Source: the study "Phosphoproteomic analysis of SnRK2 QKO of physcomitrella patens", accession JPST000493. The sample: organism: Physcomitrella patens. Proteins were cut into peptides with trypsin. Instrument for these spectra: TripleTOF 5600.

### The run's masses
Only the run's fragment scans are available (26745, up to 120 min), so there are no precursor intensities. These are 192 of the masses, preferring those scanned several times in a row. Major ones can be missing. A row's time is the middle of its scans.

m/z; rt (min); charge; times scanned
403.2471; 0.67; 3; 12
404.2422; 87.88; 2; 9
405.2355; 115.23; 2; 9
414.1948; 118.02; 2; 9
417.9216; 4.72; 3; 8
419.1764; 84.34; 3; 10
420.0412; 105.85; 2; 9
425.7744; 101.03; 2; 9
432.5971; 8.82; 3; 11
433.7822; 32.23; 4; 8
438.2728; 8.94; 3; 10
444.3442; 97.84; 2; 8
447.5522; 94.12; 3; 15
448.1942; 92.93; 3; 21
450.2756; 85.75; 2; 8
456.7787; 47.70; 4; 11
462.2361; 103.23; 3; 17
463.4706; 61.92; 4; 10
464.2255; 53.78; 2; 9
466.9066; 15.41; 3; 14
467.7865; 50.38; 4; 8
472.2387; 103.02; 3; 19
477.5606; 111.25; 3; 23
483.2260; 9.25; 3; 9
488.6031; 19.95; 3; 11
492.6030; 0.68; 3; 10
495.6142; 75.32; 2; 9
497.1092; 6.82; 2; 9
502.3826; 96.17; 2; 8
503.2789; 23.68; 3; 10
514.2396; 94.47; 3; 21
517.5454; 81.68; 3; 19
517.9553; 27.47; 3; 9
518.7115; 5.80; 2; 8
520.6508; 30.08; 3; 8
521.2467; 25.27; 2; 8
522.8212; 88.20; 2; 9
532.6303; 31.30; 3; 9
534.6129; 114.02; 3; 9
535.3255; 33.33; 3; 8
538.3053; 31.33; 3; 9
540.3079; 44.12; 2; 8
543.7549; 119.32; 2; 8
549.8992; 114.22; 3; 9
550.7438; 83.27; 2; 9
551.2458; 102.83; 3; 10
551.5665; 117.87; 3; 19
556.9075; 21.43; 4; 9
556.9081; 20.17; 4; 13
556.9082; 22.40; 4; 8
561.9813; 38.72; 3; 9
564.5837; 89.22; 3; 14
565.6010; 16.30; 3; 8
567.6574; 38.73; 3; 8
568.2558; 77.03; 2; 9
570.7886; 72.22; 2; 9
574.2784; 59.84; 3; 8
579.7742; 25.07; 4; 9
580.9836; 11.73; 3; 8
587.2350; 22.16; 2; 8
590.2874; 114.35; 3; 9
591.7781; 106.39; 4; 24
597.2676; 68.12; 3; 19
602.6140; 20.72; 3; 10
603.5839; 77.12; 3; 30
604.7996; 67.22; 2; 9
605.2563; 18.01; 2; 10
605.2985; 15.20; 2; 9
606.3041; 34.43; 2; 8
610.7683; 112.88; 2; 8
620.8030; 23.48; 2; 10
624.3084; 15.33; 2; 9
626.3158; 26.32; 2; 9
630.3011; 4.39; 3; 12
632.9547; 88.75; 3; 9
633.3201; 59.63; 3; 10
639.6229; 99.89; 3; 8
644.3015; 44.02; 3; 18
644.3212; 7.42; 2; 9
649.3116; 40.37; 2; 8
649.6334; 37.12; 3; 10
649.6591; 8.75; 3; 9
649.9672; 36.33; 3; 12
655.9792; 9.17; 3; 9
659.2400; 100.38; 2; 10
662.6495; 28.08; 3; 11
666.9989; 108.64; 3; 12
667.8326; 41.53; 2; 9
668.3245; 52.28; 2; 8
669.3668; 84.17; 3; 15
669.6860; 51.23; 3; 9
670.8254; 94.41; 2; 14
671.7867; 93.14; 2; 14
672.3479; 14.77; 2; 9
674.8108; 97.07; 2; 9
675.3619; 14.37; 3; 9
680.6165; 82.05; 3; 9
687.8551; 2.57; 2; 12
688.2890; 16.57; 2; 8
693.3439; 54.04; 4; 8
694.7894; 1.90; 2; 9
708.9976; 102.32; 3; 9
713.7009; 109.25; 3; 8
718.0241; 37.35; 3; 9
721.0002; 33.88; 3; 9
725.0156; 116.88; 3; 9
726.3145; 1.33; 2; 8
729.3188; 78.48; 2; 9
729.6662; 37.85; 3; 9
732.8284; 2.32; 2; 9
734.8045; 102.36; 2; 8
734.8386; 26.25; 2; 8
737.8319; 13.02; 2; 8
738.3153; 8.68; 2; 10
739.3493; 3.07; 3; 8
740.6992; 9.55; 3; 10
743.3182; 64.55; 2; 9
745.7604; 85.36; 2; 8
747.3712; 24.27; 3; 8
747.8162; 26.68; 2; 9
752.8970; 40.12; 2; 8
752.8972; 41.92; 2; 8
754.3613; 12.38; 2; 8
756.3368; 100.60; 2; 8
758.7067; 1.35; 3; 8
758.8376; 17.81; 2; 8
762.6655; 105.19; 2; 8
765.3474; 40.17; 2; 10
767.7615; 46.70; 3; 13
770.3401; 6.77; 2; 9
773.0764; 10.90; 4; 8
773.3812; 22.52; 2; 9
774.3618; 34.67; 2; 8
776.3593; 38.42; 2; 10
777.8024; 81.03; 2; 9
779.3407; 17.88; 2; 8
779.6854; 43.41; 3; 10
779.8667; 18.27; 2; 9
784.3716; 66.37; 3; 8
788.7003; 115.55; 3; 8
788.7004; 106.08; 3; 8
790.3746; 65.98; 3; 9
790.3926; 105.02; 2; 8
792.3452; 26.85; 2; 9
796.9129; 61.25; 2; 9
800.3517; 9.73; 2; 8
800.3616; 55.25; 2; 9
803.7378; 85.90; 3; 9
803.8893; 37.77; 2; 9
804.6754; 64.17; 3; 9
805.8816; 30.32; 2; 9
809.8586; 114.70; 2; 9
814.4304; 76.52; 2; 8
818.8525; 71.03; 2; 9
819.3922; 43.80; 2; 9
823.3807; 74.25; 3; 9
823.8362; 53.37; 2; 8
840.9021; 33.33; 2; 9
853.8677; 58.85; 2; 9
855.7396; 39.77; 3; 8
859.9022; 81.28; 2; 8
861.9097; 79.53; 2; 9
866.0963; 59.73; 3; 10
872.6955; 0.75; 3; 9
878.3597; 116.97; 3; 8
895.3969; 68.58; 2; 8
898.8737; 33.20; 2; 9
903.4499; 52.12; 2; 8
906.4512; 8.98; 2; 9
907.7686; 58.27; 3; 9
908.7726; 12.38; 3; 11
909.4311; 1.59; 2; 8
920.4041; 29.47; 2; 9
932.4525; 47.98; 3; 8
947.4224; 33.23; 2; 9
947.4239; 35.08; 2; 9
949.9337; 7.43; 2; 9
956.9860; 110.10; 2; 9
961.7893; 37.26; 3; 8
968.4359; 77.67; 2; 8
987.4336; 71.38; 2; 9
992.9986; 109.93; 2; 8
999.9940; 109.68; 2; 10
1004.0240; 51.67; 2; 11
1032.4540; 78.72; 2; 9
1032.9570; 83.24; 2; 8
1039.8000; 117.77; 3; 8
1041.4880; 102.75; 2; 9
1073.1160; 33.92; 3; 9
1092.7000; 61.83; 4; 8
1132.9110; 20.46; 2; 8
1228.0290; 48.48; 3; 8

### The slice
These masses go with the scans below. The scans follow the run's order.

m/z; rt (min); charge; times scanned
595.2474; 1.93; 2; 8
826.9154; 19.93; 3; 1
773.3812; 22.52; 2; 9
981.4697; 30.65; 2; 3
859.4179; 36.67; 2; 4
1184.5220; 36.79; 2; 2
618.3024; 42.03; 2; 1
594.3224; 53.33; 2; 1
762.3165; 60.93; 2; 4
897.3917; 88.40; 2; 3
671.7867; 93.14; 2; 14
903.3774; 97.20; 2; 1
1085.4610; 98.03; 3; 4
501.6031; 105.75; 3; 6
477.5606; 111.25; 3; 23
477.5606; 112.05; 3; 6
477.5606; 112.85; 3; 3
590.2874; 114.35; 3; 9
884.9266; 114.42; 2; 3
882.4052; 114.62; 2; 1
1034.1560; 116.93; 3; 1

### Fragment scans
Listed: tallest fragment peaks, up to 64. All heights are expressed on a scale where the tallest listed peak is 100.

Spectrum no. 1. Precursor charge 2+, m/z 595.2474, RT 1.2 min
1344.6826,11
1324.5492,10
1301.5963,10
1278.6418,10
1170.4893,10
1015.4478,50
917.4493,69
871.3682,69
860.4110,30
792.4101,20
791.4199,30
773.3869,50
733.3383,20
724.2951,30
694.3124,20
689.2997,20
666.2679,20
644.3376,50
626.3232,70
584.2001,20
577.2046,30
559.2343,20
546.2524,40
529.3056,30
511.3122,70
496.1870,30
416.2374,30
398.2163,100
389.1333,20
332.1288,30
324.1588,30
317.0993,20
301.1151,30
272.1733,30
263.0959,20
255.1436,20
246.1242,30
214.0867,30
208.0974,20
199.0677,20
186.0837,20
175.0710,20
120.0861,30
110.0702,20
Candidate: SSGSFDLGS(ph)PR
ID confidence: 0.99
Fragment assignments: 175.0710 b2; 255.1436 y2-17; 272.1733 y2; 301.1151 b4-18; 398.2163 y4-98; 496.1870 y4; 546.2524 prec-98^2; 626.3232 y6-98; 694.3124 b7; 724.2951 y6; 773.3869 y7-98; 860.4110 y8-98; 871.3682 y7; 917.4493 y9-98

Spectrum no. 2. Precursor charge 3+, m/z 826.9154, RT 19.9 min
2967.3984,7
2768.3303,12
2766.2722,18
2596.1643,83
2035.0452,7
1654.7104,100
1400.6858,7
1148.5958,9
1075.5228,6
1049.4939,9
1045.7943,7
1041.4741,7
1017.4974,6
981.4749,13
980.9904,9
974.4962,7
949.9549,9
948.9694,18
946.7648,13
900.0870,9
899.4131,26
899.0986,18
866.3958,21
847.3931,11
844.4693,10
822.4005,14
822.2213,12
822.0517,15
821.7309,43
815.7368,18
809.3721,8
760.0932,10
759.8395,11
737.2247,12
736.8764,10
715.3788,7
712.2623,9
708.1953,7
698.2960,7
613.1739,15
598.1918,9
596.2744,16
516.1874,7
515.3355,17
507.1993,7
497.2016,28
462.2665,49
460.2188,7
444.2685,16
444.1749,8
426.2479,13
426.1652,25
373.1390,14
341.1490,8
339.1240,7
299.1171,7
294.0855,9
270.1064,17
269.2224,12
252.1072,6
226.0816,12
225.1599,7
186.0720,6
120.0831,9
Candidate: not identified

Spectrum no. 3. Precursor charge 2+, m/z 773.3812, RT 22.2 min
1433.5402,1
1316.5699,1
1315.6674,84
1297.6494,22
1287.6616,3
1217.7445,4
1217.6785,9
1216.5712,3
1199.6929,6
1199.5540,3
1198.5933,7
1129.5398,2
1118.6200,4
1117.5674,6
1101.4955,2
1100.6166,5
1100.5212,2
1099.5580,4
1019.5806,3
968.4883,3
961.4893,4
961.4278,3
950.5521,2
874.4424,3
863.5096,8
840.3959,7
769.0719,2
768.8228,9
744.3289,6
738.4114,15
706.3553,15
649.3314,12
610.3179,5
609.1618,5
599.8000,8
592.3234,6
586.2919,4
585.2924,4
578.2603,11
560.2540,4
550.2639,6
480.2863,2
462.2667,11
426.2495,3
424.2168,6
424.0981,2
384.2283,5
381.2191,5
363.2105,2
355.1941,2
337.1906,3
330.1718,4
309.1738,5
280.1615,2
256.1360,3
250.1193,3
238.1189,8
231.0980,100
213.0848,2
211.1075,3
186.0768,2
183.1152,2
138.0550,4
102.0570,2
Candidate: T(ph)PSLVKPSAPASVPD
ID confidence: 0.50
Competing matches: TPS(ph)LVKPSAPASVPD (prob. 0.20); something else (prob. 0.30)
Fragment assignments for the leading candidate: 213.0848 y2-18; 231.0980 y2; 330.1718 y3; 381.2191 b4-98; 384.2283 int(KPSA); 424.2168 int(PSAPA); 480.2863 b5-98; 550.2639 a5; 560.2540 b5-18; 578.2603 b5; 585.2924 y6; 599.8000 b12-18^2; 649.3314 b13-18^2; 706.3553 b6; 840.3959 y9; 863.5096 b9-98; 961.4893 b9; 968.4883 y10; 1118.6200 b12-98; 1198.5933 b12-18; 1199.5540 b12-17; 1217.6785 b13-98; 1297.6494 b13-18; 1315.6674 b13

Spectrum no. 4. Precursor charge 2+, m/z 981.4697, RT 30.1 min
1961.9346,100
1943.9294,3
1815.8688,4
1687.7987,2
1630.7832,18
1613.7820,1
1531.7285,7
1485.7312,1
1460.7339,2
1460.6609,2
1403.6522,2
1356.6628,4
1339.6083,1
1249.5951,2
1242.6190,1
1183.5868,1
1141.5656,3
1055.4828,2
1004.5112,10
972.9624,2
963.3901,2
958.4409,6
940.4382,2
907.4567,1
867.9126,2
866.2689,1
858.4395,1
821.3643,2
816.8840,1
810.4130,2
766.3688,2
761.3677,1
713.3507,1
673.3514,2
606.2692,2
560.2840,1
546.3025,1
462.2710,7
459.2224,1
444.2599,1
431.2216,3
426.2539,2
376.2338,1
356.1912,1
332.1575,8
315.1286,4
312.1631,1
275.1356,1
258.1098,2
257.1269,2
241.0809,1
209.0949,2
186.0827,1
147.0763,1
Candidate: none found

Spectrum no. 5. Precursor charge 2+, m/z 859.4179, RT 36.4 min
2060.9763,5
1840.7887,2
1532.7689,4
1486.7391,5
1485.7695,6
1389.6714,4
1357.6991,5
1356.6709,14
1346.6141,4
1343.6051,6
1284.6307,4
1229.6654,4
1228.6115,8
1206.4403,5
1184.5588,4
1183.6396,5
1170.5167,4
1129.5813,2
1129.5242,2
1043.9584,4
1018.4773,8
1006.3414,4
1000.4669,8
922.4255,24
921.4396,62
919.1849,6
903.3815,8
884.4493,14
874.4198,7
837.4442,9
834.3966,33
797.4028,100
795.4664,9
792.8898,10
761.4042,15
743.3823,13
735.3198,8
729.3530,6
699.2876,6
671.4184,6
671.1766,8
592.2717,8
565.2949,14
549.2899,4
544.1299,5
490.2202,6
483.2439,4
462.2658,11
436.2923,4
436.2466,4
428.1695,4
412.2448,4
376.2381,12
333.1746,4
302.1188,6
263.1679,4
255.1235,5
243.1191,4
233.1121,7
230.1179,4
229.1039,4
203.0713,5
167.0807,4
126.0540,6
Candidate: GKFTDADVSPPLQEVD
ID confidence: 0.99
Fragment assignments: 233.1121 y2; 490.2202 y4; 565.2949 int(PPLQE); 735.3198 b7; 792.8898 b15^2; 797.4028 y7; 834.3966 b8; 884.4493 y8; 921.4396 b9; 1000.4669 b10-18; 1018.4773 b10; 1228.6115 b12; 1356.6709 b13

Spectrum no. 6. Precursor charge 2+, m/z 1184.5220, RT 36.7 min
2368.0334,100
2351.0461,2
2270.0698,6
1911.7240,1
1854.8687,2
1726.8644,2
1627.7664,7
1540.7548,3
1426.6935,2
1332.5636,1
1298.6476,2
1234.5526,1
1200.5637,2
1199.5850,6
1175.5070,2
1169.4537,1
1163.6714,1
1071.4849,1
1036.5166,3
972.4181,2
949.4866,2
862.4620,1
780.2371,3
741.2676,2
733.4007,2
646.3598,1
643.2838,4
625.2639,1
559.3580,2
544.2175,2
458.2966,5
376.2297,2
Candidate: S(ph)QSMGAVSNQVYSSESSTPTLK
ID confidence: 0.70
Competing matches: SQS(ph)MGAVSNQVYSSESSTPTLK (prob. 0.30)
Fragment assignments for the leading candidate: 458.2966 y4; 544.2175 b6-98; 643.2838 b7-98; 733.4007 y7; 741.2676 b7; 862.4620 y8; 949.4866 y9; 972.4181 b10-98; 1036.5166 y10; 1071.4849 b11-98; 1169.4537 b11; 1175.5070 prec-18^2; 1199.5850 y11; 1234.5526 b12-98; 1298.6476 y12; 1426.6935 y13; 1540.7548 y14; 1627.7664 y15; 1726.8644 y16; 2368.0334 prec

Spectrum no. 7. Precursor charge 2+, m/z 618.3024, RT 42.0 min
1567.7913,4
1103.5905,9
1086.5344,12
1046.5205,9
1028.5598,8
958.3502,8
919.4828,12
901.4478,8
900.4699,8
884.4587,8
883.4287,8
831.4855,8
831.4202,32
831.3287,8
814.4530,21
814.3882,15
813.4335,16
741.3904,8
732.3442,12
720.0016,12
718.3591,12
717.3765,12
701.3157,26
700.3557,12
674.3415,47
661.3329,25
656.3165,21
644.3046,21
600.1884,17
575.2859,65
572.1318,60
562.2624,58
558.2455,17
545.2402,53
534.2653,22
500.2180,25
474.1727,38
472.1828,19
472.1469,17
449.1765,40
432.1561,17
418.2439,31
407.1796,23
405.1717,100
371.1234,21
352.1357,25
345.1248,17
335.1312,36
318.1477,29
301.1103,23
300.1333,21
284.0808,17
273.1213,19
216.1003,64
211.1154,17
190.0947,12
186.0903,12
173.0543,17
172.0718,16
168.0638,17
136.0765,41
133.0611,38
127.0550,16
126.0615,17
Candidate: no confident match

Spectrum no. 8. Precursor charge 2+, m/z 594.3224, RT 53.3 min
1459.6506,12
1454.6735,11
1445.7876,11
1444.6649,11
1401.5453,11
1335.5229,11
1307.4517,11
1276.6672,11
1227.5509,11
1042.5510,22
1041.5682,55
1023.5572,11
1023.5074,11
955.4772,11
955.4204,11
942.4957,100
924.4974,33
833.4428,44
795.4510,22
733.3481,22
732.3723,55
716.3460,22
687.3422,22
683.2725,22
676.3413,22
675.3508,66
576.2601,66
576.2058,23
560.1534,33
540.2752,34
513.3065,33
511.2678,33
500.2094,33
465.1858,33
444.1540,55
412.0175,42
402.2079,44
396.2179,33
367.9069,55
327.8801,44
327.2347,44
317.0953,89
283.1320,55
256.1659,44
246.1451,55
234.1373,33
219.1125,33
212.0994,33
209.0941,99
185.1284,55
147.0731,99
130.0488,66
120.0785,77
Candidate: ALAVTGPGGAFVQ
ID confidence: 0.99
Fragment assignments: 120.0785 immonium F; 130.0488 y1-17; 185.1284 b2; 246.1451 y2; 256.1659 b3; 513.3065 b6; 675.3508 y7; 732.3723 y8; 795.4510 b10; 924.4974 b11-18; 942.4957 b11; 1023.5572 b12-18; 1041.5682 b12

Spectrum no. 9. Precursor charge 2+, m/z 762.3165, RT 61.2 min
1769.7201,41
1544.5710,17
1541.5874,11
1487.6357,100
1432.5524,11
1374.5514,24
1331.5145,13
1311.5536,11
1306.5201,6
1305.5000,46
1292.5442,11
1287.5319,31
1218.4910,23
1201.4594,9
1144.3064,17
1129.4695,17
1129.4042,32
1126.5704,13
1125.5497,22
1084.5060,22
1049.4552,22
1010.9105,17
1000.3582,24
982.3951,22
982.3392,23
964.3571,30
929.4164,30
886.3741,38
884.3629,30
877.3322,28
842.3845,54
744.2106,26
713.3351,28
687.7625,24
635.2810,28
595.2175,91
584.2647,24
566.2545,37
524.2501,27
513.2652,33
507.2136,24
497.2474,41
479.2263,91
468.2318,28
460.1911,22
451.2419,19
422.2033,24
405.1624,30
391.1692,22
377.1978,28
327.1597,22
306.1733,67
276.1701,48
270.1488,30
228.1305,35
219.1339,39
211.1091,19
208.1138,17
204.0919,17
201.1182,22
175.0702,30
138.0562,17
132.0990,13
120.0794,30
Candidate: SGSS(ph)PVSSGSSFASSL
ID confidence: 0.80
Competing matches: SGS(ph)SPVSSGSSFASSL (prob. 0.10); S(ph)GSSPVSSGSSFASSL (prob. 0.10)
Fragment assignments for the leading candidate: 120.0794 immonium F; 219.1339 y2; 377.1978 y4; 584.2647 b7-98; 595.2175 b6; 713.3351 prec-98^2; 842.3845 y9; 929.4164 y10; 982.3392 b11-18; 1000.3582 b11; 1049.4552 b12-98; 1125.5497 y12; 1129.4042 b12-18; 1218.4910 b13; 1292.5442 y13; 1305.5000 b14

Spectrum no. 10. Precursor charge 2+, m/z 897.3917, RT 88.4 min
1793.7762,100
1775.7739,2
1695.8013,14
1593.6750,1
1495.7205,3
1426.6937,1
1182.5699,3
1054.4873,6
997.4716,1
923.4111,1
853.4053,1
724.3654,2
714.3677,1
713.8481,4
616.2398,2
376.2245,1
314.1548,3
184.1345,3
Candidate: AES(ph)PFKGGSEGYQQTK
ID confidence: 0.99
Fragment assignments: 376.2245 y3; 713.8481 y13^2; 724.3654 y6; 853.4053 y7; 923.4111 y8-17; 997.4716 y9; 1054.4873 y10; 1182.5699 y11; 1426.6937 y13; 1495.7205 y14-98; 1593.6750 y14; 1793.7762 prec

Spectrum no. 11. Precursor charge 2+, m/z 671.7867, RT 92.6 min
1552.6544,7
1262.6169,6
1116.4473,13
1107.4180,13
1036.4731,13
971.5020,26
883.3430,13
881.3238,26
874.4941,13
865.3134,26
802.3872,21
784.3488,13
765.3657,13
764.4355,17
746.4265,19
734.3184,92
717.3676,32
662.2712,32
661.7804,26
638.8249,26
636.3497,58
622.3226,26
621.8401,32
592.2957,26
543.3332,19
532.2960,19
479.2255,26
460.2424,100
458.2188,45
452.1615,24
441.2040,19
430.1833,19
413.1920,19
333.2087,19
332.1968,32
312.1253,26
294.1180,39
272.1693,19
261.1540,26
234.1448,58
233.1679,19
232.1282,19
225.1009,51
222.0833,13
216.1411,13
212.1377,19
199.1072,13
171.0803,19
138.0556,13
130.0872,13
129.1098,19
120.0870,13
Candidate: SHS(ph)FSGSIPESK
ID confidence: 0.50
Competing matches: SHSFS(ph)GSIPESK (prob. 0.40); something else (prob. 0.10)
Fragment assignments for the leading candidate: 130.0872 y1-17; 225.1009 b2; 234.1448 y2; 294.1180 b3-98; 460.2424 y4; 717.3676 y7; 865.3134 b8-18; 883.3430 b8

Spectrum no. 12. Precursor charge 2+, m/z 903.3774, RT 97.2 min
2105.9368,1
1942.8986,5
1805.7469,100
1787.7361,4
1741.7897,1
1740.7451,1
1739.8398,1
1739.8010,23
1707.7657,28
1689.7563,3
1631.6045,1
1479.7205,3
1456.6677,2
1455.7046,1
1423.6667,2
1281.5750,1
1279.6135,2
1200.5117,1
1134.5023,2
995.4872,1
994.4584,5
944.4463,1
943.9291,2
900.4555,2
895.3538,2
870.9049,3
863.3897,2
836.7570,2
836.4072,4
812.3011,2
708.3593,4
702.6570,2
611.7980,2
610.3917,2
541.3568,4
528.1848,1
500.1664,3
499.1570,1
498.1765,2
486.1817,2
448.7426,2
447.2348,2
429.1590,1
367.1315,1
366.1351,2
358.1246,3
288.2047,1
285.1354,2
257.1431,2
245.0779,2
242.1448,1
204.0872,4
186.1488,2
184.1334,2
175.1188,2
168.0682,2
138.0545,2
Candidate: (ac)-ADEAGPNDNGDS(ph)PRLR
ID confidence: 0.90
Fragment assignments: 175.1188 y1; 288.2047 y2; 358.1246 b3; 429.1590 b4; 448.7426 y8-98^2; 486.1817 b5; 541.3568 y4; 611.7980 y11-98^2; 708.3593 y5; 812.3011 b8; 863.3897 y7-17; 994.4584 y8; 1279.6135 y12-98; 1479.7205 y14-98; 1631.6045 b15; 1805.7469 prec

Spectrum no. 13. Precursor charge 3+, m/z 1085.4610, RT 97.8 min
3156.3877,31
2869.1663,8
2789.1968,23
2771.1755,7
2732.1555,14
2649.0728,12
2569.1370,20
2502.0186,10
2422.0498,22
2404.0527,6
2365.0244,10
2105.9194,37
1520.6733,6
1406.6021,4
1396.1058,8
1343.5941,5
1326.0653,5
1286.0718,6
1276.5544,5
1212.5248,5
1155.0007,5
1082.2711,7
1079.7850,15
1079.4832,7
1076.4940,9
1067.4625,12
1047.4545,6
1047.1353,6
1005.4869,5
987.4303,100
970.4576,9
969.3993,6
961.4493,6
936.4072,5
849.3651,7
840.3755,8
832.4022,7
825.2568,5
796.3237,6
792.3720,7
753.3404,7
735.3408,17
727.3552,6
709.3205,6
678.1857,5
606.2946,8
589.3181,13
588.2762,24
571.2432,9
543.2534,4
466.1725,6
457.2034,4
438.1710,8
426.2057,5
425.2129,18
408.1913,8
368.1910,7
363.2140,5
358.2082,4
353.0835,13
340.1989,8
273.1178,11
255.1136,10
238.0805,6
Candidate: S(ph)QGLGYFGGSNPFEAATM(ox)GSTHEQDEEALK
ID confidence: 0.90
Fragment assignments: 255.1136 b3-98; 353.0835 b3; 368.1910 b4-98; 408.1913 y7-17^2; 425.2129 b5-98; 438.1710 a4; 466.1725 b4; 588.2762 b6-98; 589.3181 y5; 735.3408 b7-98; 792.3720 b8-98; 832.4022 y7; 936.4072 b10-98; 961.4493 y8; 1079.7850 prec-17^3; 1276.5544 y24-17^2; 1343.5941 y12; 2365.0244 y22; 2404.0527 y23-18; 2422.0498 y23; 2569.1370 y24; 2732.1555 y25; 2771.1755 y26-18; 2789.1968 y26

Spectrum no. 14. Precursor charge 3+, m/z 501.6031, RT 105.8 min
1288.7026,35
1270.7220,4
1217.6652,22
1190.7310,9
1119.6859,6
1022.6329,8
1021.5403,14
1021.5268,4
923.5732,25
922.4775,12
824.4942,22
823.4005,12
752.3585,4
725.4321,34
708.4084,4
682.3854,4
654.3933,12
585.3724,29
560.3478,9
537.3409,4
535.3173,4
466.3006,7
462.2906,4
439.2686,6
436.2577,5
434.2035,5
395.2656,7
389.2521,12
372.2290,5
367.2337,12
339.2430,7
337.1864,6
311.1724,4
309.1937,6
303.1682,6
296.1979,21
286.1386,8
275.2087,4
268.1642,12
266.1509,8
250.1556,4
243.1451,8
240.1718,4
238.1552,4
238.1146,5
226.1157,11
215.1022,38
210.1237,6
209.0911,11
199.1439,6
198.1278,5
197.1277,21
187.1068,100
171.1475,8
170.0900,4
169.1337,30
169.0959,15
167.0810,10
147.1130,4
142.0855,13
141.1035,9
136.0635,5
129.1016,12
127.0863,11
Candidate: DVAPVVVAS(ph)PVNKK
ID confidence: 0.99
Fragment assignments: 129.1016 y1-18; 141.1035 int(AP-28); 147.1130 y1; 169.0959 int(AP); 169.1337 int(PV-28); 171.1475 int(VV-28); 187.1068 a2; 197.1277 int(PV); 199.1439 int(VV); 215.1022 b2; 243.1451 int(NK); 268.1642 int(VAP); 275.2087 y2; 286.1386 b3; 296.1979 int(PVV); 311.1724 int(PVN); 367.2337 int(VAPV); 372.2290 y3-17; 389.2521 y3; 395.2656 int(PVVV); 439.2686 int(PVNK); 462.2906 y9-98^2; 466.3006 int(PVVVA); 560.3478 y11-98^2; 585.3724 y5; 654.3933 y6-98; 725.4321 y7-98; 752.3585 y6; 823.4005 y7; 824.4942 y8-98; 922.4775 y8; 923.5732 y9-98; 1021.5403 y9; 1022.6329 y10-98; 1119.6859 y11-98; 1190.7310 y12-98; 1217.6652 y11; 1288.7026 y12

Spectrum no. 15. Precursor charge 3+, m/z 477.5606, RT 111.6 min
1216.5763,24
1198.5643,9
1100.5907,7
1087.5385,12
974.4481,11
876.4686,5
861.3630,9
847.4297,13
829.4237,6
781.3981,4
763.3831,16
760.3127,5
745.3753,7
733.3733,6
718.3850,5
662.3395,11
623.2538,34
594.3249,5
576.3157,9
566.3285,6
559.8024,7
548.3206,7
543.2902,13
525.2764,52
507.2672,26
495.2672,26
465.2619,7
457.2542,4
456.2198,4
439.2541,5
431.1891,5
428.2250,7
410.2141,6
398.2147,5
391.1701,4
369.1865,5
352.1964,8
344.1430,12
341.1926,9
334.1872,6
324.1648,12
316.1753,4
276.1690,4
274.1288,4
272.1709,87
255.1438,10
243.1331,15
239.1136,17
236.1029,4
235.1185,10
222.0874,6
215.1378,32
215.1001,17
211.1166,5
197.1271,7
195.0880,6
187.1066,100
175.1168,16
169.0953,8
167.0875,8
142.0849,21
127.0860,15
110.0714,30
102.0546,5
Candidate: DVEIITHPSS(ph)PR
ID confidence: 0.95
Fragment assignments: 102.0546 immonium E; 110.0714 immonium H; 175.1168 y1; 187.1066 a2; 197.1271 int(IT-18); 211.1166 int(TH-28); 215.1001 b2; 215.1378 int(IT); 235.1185 int(HP); 239.1136 int(TH); 243.1331 int(EI); 255.1438 y2-17; 272.1709 y2; 334.1872 int(ITH-18); 341.1926 y3-98; 344.1430 b3; 352.1964 int(ITH); 428.2250 y4-98; 431.1891 y7^2; 525.2764 y5-98; 559.8024 y10-98^2; 623.2538 y5; 662.3395 y6-98; 760.3127 y6; 763.3831 y7-98; 861.3630 y7; 876.4686 y8-98; 974.4481 y8; 1087.5385 y9; 1198.5643 y10-18; 1216.5763 y10

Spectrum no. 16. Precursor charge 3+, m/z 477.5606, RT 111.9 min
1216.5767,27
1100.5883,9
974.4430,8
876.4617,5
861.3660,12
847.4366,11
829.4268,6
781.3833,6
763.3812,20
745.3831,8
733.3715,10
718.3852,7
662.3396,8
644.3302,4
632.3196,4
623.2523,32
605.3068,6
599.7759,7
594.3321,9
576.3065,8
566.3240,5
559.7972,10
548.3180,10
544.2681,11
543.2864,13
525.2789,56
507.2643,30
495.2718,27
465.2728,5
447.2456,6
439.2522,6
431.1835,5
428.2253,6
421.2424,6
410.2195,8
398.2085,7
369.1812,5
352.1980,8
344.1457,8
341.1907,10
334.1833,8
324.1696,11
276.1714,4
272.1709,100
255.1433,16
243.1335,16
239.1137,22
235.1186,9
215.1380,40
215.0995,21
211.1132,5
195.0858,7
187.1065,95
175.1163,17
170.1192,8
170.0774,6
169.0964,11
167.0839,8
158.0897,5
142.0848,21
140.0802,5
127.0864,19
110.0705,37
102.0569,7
Same precursor as scan 15 and at about the same time. Shared peaks include that scan's b3, y1, y2, y5, y7, y7^2, y8 and y10.
Candidate: DVEIITHPSS(ph)PR
ID confidence: 0.95
Fragment assignments: 110.0705 immonium H; 158.0897 y1-17; 175.1163 y1; 187.1065 a2; 215.0995 b2; 215.1380 int(IT); 235.1186 int(HP); 239.1137 int(TH); 243.1335 int(EI); 255.1433 y2-17; 272.1709 y2; 341.1907 y3-98; 344.1457 b3; 352.1980 int(ITH); 428.2253 y4-98; 431.1835 y7^2; 495.2718 y9-98^2; 525.2789 y5-98; 544.2681 y9^2; 559.7972 y10-98^2; 599.7759 y10-18^2; 623.2523 y5; 662.3396 y6-98; 763.3812 y7-98; 861.3660 y7; 876.4617 y8-98; 974.4430 y8; 1216.5767 y10

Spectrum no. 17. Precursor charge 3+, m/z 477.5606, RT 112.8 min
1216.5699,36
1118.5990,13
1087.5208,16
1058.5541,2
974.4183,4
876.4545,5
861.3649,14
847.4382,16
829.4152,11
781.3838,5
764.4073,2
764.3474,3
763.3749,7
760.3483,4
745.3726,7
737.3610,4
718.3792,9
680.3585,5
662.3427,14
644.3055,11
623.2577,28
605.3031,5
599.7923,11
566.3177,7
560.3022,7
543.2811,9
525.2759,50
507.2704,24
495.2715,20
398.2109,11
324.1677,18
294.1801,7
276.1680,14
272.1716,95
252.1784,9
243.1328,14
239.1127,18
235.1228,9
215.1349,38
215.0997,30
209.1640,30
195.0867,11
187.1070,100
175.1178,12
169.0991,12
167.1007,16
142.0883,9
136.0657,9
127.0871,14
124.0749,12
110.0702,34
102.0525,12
Same precursor as scan 15. Shared peaks include that scan's b2, y1, y2, y5, y7, y9 and y10.
Candidate: DVEIITHPSS(ph)PR
ID confidence: 0.85
Competing matches: DVEIITHPS(ph)SPR (prob. 0.10)
Fragment assignments for the leading candidate: 110.0702 immonium H; 175.1178 y1; 187.1070 a2; 215.0997 b2; 239.1127 int(TH); 243.1328 int(EI); 272.1716 y2; 495.2715 y9-98^2; 525.2759 y5-98; 599.7923 y10-18^2; 623.2577 y5; 662.3427 y6-98; 763.3749 y7-98; 861.3649 y7; 876.4545 y8-98; 1087.5208 y9; 1118.5990 y10-98; 1216.5699 y10

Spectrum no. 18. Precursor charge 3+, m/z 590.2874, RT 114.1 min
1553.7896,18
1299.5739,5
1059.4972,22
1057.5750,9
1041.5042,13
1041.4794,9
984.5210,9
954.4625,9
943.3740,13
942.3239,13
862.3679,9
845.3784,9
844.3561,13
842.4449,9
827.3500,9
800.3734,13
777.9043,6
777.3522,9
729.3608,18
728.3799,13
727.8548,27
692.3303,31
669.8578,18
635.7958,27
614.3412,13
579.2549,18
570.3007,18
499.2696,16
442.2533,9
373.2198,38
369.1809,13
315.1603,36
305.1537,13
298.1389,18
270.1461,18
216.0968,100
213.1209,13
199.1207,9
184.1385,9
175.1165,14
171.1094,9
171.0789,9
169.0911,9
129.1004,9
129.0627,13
Candidate: TNVALLSKDDATS(ph)PTR
ID confidence: 0.85
Competing matches: TNVALLSKDDAT(ph)SPTR (prob. 0.15)
Fragment assignments for the leading candidate: 175.1165 y1; 216.0968 b2; 298.1389 b3-17; 315.1603 b3; 369.1809 b4-17; 373.2198 y3; 579.2549 y10^2; 635.7958 y11^2; 692.3303 y12^2; 727.8548 y13^2; 728.3799 y14-98^2; 729.3608 y7-98; 1059.4972 y10-98

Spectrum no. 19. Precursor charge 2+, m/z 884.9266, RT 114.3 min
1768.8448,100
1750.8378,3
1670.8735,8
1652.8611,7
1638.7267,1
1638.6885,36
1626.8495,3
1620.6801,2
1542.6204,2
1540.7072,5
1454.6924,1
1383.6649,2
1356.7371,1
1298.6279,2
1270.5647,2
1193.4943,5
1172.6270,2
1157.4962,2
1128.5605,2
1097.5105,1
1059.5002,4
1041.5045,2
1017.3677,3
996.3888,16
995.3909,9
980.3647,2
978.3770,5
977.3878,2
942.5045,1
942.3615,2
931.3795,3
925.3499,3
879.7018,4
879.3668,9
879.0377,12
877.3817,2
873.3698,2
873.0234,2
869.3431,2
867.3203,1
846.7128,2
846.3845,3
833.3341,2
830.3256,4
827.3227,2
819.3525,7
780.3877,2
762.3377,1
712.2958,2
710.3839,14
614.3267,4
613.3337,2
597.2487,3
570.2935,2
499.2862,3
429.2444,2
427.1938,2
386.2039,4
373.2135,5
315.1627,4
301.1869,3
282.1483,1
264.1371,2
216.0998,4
Same neutral mass as scan 18, at another charge and at about the same time. Shared peaks include that scan's b2, b3 and y3.
Candidate: TNVALLSKDDATS(ph)PTR
ID confidence: 0.80
Competing matches: TNVALLSKDDAT(ph)SPTR (prob. 0.10)
Fragment assignments for the leading candidate: 216.0998 b2; 315.1627 b3; 373.2135 y3; 386.2039 b4; 499.2862 b5; 614.3267 y6-98; 712.2958 y6; 827.3227 y7; 942.3615 y8; 1059.5002 y10-98; 1157.4962 y10; 1270.5647 y11; 1356.7371 y13-98; 1383.6649 y12; 1454.6924 y13; 1768.8448 prec

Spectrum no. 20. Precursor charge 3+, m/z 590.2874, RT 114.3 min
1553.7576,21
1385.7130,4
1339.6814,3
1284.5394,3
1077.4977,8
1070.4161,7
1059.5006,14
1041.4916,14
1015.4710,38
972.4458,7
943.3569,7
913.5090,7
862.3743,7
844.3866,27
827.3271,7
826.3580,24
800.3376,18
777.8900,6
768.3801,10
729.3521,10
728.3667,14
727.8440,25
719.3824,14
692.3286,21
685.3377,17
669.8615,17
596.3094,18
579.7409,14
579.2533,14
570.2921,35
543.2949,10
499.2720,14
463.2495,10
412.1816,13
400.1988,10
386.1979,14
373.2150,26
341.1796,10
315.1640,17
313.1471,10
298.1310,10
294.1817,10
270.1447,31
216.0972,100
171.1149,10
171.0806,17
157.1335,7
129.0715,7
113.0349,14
Same precursor as scan 18 and at about the same time. Recurring here: scan 18's b2, b3, y3, y10^2, y12^2 and y13^2.
Candidate: TNVALLSKDDATS(ph)PTR
ID confidence: 0.80
Competing matches: TNVALLSKDDAT(ph)SPTR (prob. 0.15)
Fragment assignments for the leading candidate: 216.0972 b2; 315.1640 b3; 373.2150 y3; 386.1979 b4; 463.2495 b9-17^2; 543.2949 y5-98; 579.2533 y10^2; 692.3286 y12^2; 727.8440 y13^2; 729.3521 y7-98; 768.3801 y14-18^2; 827.3271 y7; 844.3866 y8-98; 1059.5006 y10-98; 1553.7576 y14

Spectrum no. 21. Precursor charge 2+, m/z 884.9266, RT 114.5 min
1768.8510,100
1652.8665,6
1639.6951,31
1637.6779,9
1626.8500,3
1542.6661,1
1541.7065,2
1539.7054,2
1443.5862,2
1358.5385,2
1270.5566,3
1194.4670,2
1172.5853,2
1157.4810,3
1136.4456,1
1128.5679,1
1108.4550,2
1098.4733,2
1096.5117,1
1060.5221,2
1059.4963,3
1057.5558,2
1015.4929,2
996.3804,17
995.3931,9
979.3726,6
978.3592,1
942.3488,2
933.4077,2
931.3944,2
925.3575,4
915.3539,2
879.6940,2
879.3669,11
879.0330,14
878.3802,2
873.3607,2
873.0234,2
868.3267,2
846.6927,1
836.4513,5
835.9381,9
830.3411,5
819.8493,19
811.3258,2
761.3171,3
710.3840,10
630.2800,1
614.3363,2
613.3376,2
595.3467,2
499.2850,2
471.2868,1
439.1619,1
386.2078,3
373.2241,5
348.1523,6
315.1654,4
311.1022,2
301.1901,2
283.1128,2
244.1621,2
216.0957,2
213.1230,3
The same neutral mass as scan 18, in a different charge state and at about the same time. Shared peaks include that scan's b2, b3 and y3.
Candidate: TNVALLSKDDATS(ph)PTR
ID confidence: 0.75
Competing matches: TNVALLSKDDAT(ph)SPTR (prob. 0.10)
Fragment assignments for the leading candidate: 216.0957 b2; 315.1654 b3; 373.2241 y3; 386.2078 b4; 499.2850 b5; 595.3467 b6-17; 614.3363 y6-98; 835.9381 prec-98^2; 942.3488 y8; 1057.5558 b10; 1059.4963 y10-98; 1128.5679 b11; 1157.4810 y10; 1172.5853 y11-98; 1270.5566 y11; 1768.8510 prec

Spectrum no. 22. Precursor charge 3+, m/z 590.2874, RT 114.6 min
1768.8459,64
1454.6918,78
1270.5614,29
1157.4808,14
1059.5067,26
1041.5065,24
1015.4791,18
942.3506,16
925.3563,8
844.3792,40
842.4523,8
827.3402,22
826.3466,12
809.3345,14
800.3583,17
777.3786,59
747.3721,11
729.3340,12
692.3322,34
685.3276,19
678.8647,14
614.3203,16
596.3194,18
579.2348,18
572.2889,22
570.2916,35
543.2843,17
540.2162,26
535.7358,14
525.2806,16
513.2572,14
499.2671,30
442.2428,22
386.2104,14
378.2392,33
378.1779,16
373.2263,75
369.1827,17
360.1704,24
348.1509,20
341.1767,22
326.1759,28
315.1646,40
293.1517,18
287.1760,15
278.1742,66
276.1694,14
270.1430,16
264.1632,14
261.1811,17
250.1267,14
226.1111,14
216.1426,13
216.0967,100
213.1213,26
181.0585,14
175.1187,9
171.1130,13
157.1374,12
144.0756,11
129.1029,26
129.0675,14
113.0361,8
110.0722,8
Same precursor as scan 18 and at about the same time. Shared peaks include scan 18's b2, b3, y1, y3 and y12^2.
Candidate: TNVALLSKDDATS(ph)PTR
ID confidence: 0.98
Fragment assignments: 171.1130 int(VA); 175.1187 y1; 216.0967 b2; 276.1694 y2; 287.1760 a3; 315.1646 b3; 369.1827 b4-17; 373.2263 y3; 386.2104 b4; 442.2428 y4-98; 535.7358 y9^2; 540.2162 y4; 543.2843 y5-98; 579.2348 y10^2; 614.3203 y6-98; 678.8647 y13-98^2; 692.3322 y12^2; 777.3786 y14^2; 809.3345 y7-18; 827.3402 y7; 844.3792 y8-98; 942.3506 y8; 1059.5067 y10-98; 1157.4808 y10; 1270.5614 y11; 1454.6918 y13; 1768.8459 prec

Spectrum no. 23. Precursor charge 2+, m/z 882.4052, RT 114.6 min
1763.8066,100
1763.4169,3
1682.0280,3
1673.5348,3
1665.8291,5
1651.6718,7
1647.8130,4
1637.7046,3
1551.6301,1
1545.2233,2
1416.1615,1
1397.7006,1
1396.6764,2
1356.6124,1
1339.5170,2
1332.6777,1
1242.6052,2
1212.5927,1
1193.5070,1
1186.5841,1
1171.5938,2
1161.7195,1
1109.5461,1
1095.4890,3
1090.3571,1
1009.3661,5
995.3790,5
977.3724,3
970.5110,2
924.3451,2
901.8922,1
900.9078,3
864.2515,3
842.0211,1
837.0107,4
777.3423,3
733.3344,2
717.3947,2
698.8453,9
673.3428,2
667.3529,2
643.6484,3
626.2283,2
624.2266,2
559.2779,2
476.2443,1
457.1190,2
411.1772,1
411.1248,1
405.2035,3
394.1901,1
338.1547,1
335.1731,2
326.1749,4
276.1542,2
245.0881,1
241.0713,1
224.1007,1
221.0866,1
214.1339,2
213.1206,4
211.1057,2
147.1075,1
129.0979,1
Candidate: LSS(ph)PGAHLQIQM(ox)EEK
ID confidence: 0.60
Competing matches: LS(ph)SPGAHLQIQM(ox)EEK (prob. 0.30)
Fragment assignments for the leading candidate: 276.1542 y2; 405.2035 y3; 698.8453 y12^2; 970.5110 y8-64; 1171.5938 y9; 1212.5927 b11; 1242.6052 y10; 1332.6777 y12-64; 1396.6764 y12; 1763.8066 prec

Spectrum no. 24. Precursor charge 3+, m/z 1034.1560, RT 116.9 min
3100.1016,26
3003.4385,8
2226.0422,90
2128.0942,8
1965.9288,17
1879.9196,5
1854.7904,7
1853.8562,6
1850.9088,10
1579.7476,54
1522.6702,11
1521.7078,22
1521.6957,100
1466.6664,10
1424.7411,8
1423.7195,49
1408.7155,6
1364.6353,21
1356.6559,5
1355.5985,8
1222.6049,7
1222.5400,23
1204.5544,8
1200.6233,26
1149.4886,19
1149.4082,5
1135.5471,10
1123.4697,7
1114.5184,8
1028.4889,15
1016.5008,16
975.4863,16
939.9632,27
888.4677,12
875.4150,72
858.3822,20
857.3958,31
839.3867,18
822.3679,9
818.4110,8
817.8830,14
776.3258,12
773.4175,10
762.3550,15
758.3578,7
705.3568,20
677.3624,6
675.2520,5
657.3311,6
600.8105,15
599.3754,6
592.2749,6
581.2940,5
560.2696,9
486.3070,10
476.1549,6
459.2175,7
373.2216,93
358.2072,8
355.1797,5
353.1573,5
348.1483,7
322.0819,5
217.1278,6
Candidate: TTNAATTDVPYSPFLPGS(ph)PGASDSSLIPTR
ID confidence: 0.90
Fragment assignments: 322.0819 int(PGS(ph)); 373.2216 y3; 459.2175 b5; 476.1549 int(PGS(ph)PG); 486.3070 y4; 560.2696 b6; 592.2749 int(PYSPF); 600.8105 y12^2; 705.3568 int(PYSPFL); 817.8830 y16^2; 857.3958 b9-18; 858.3822 b9-17; 875.4150 b9; 888.4677 y8; 939.9632 y18^2; 1028.4889 prec-17^3; 1135.5471 b11; 1200.6233 y12; 1204.5544 b12-18; 1222.5400 b12; 1423.7195 y15-98; 1466.6664 b14; 1521.6957 y15; 1579.7476 b15; 1965.9288 y19; 2128.0942 y21-98; 2226.0422 y21

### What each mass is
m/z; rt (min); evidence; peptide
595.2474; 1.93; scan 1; SSGSFDLGS(ph)PR
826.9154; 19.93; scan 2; unassigned
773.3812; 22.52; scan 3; T(ph)PSLVKPSAPASVPD (uncertain)
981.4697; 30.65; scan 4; unassigned
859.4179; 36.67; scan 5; GKFTDADVSPPLQEVD
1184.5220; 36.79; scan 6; S(ph)QSMGAVSNQVYSSESSTPTLK (site uncertain)
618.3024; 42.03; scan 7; unassigned
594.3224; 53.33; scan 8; ALAVTGPGGAFVQ
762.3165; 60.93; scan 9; SGSS(ph)PVSSGSSFASSL (site uncertain)
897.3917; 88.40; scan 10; AES(ph)PFKGGSEGYQQTK
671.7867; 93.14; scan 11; SHS(ph)FSGSIPESK (site uncertain)
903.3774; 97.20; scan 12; (ac)-ADEAGPNDNGDS(ph)PRLR
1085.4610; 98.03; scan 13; S(ph)QGLGYFGGSNPFEAATM(ox)GSTHEQDEEALK
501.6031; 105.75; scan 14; DVAPVVVAS(ph)PVNKK
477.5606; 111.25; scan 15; DVEIITHPSS(ph)PR
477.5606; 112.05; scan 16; DVEIITHPSS(ph)PR
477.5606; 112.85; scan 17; DVEIITHPSS(ph)PR (site uncertain)
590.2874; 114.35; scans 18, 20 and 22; TNVALLSKDDATS(ph)PTR
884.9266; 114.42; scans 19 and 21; TNVALLSKDDATS(ph)PTR (site uncertain)
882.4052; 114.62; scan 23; LSS(ph)PGAHLQIQM(ox)EEK (site uncertain)
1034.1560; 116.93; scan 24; TTNAATTDVPYSPFLPGS(ph)PGASDSSLIPTR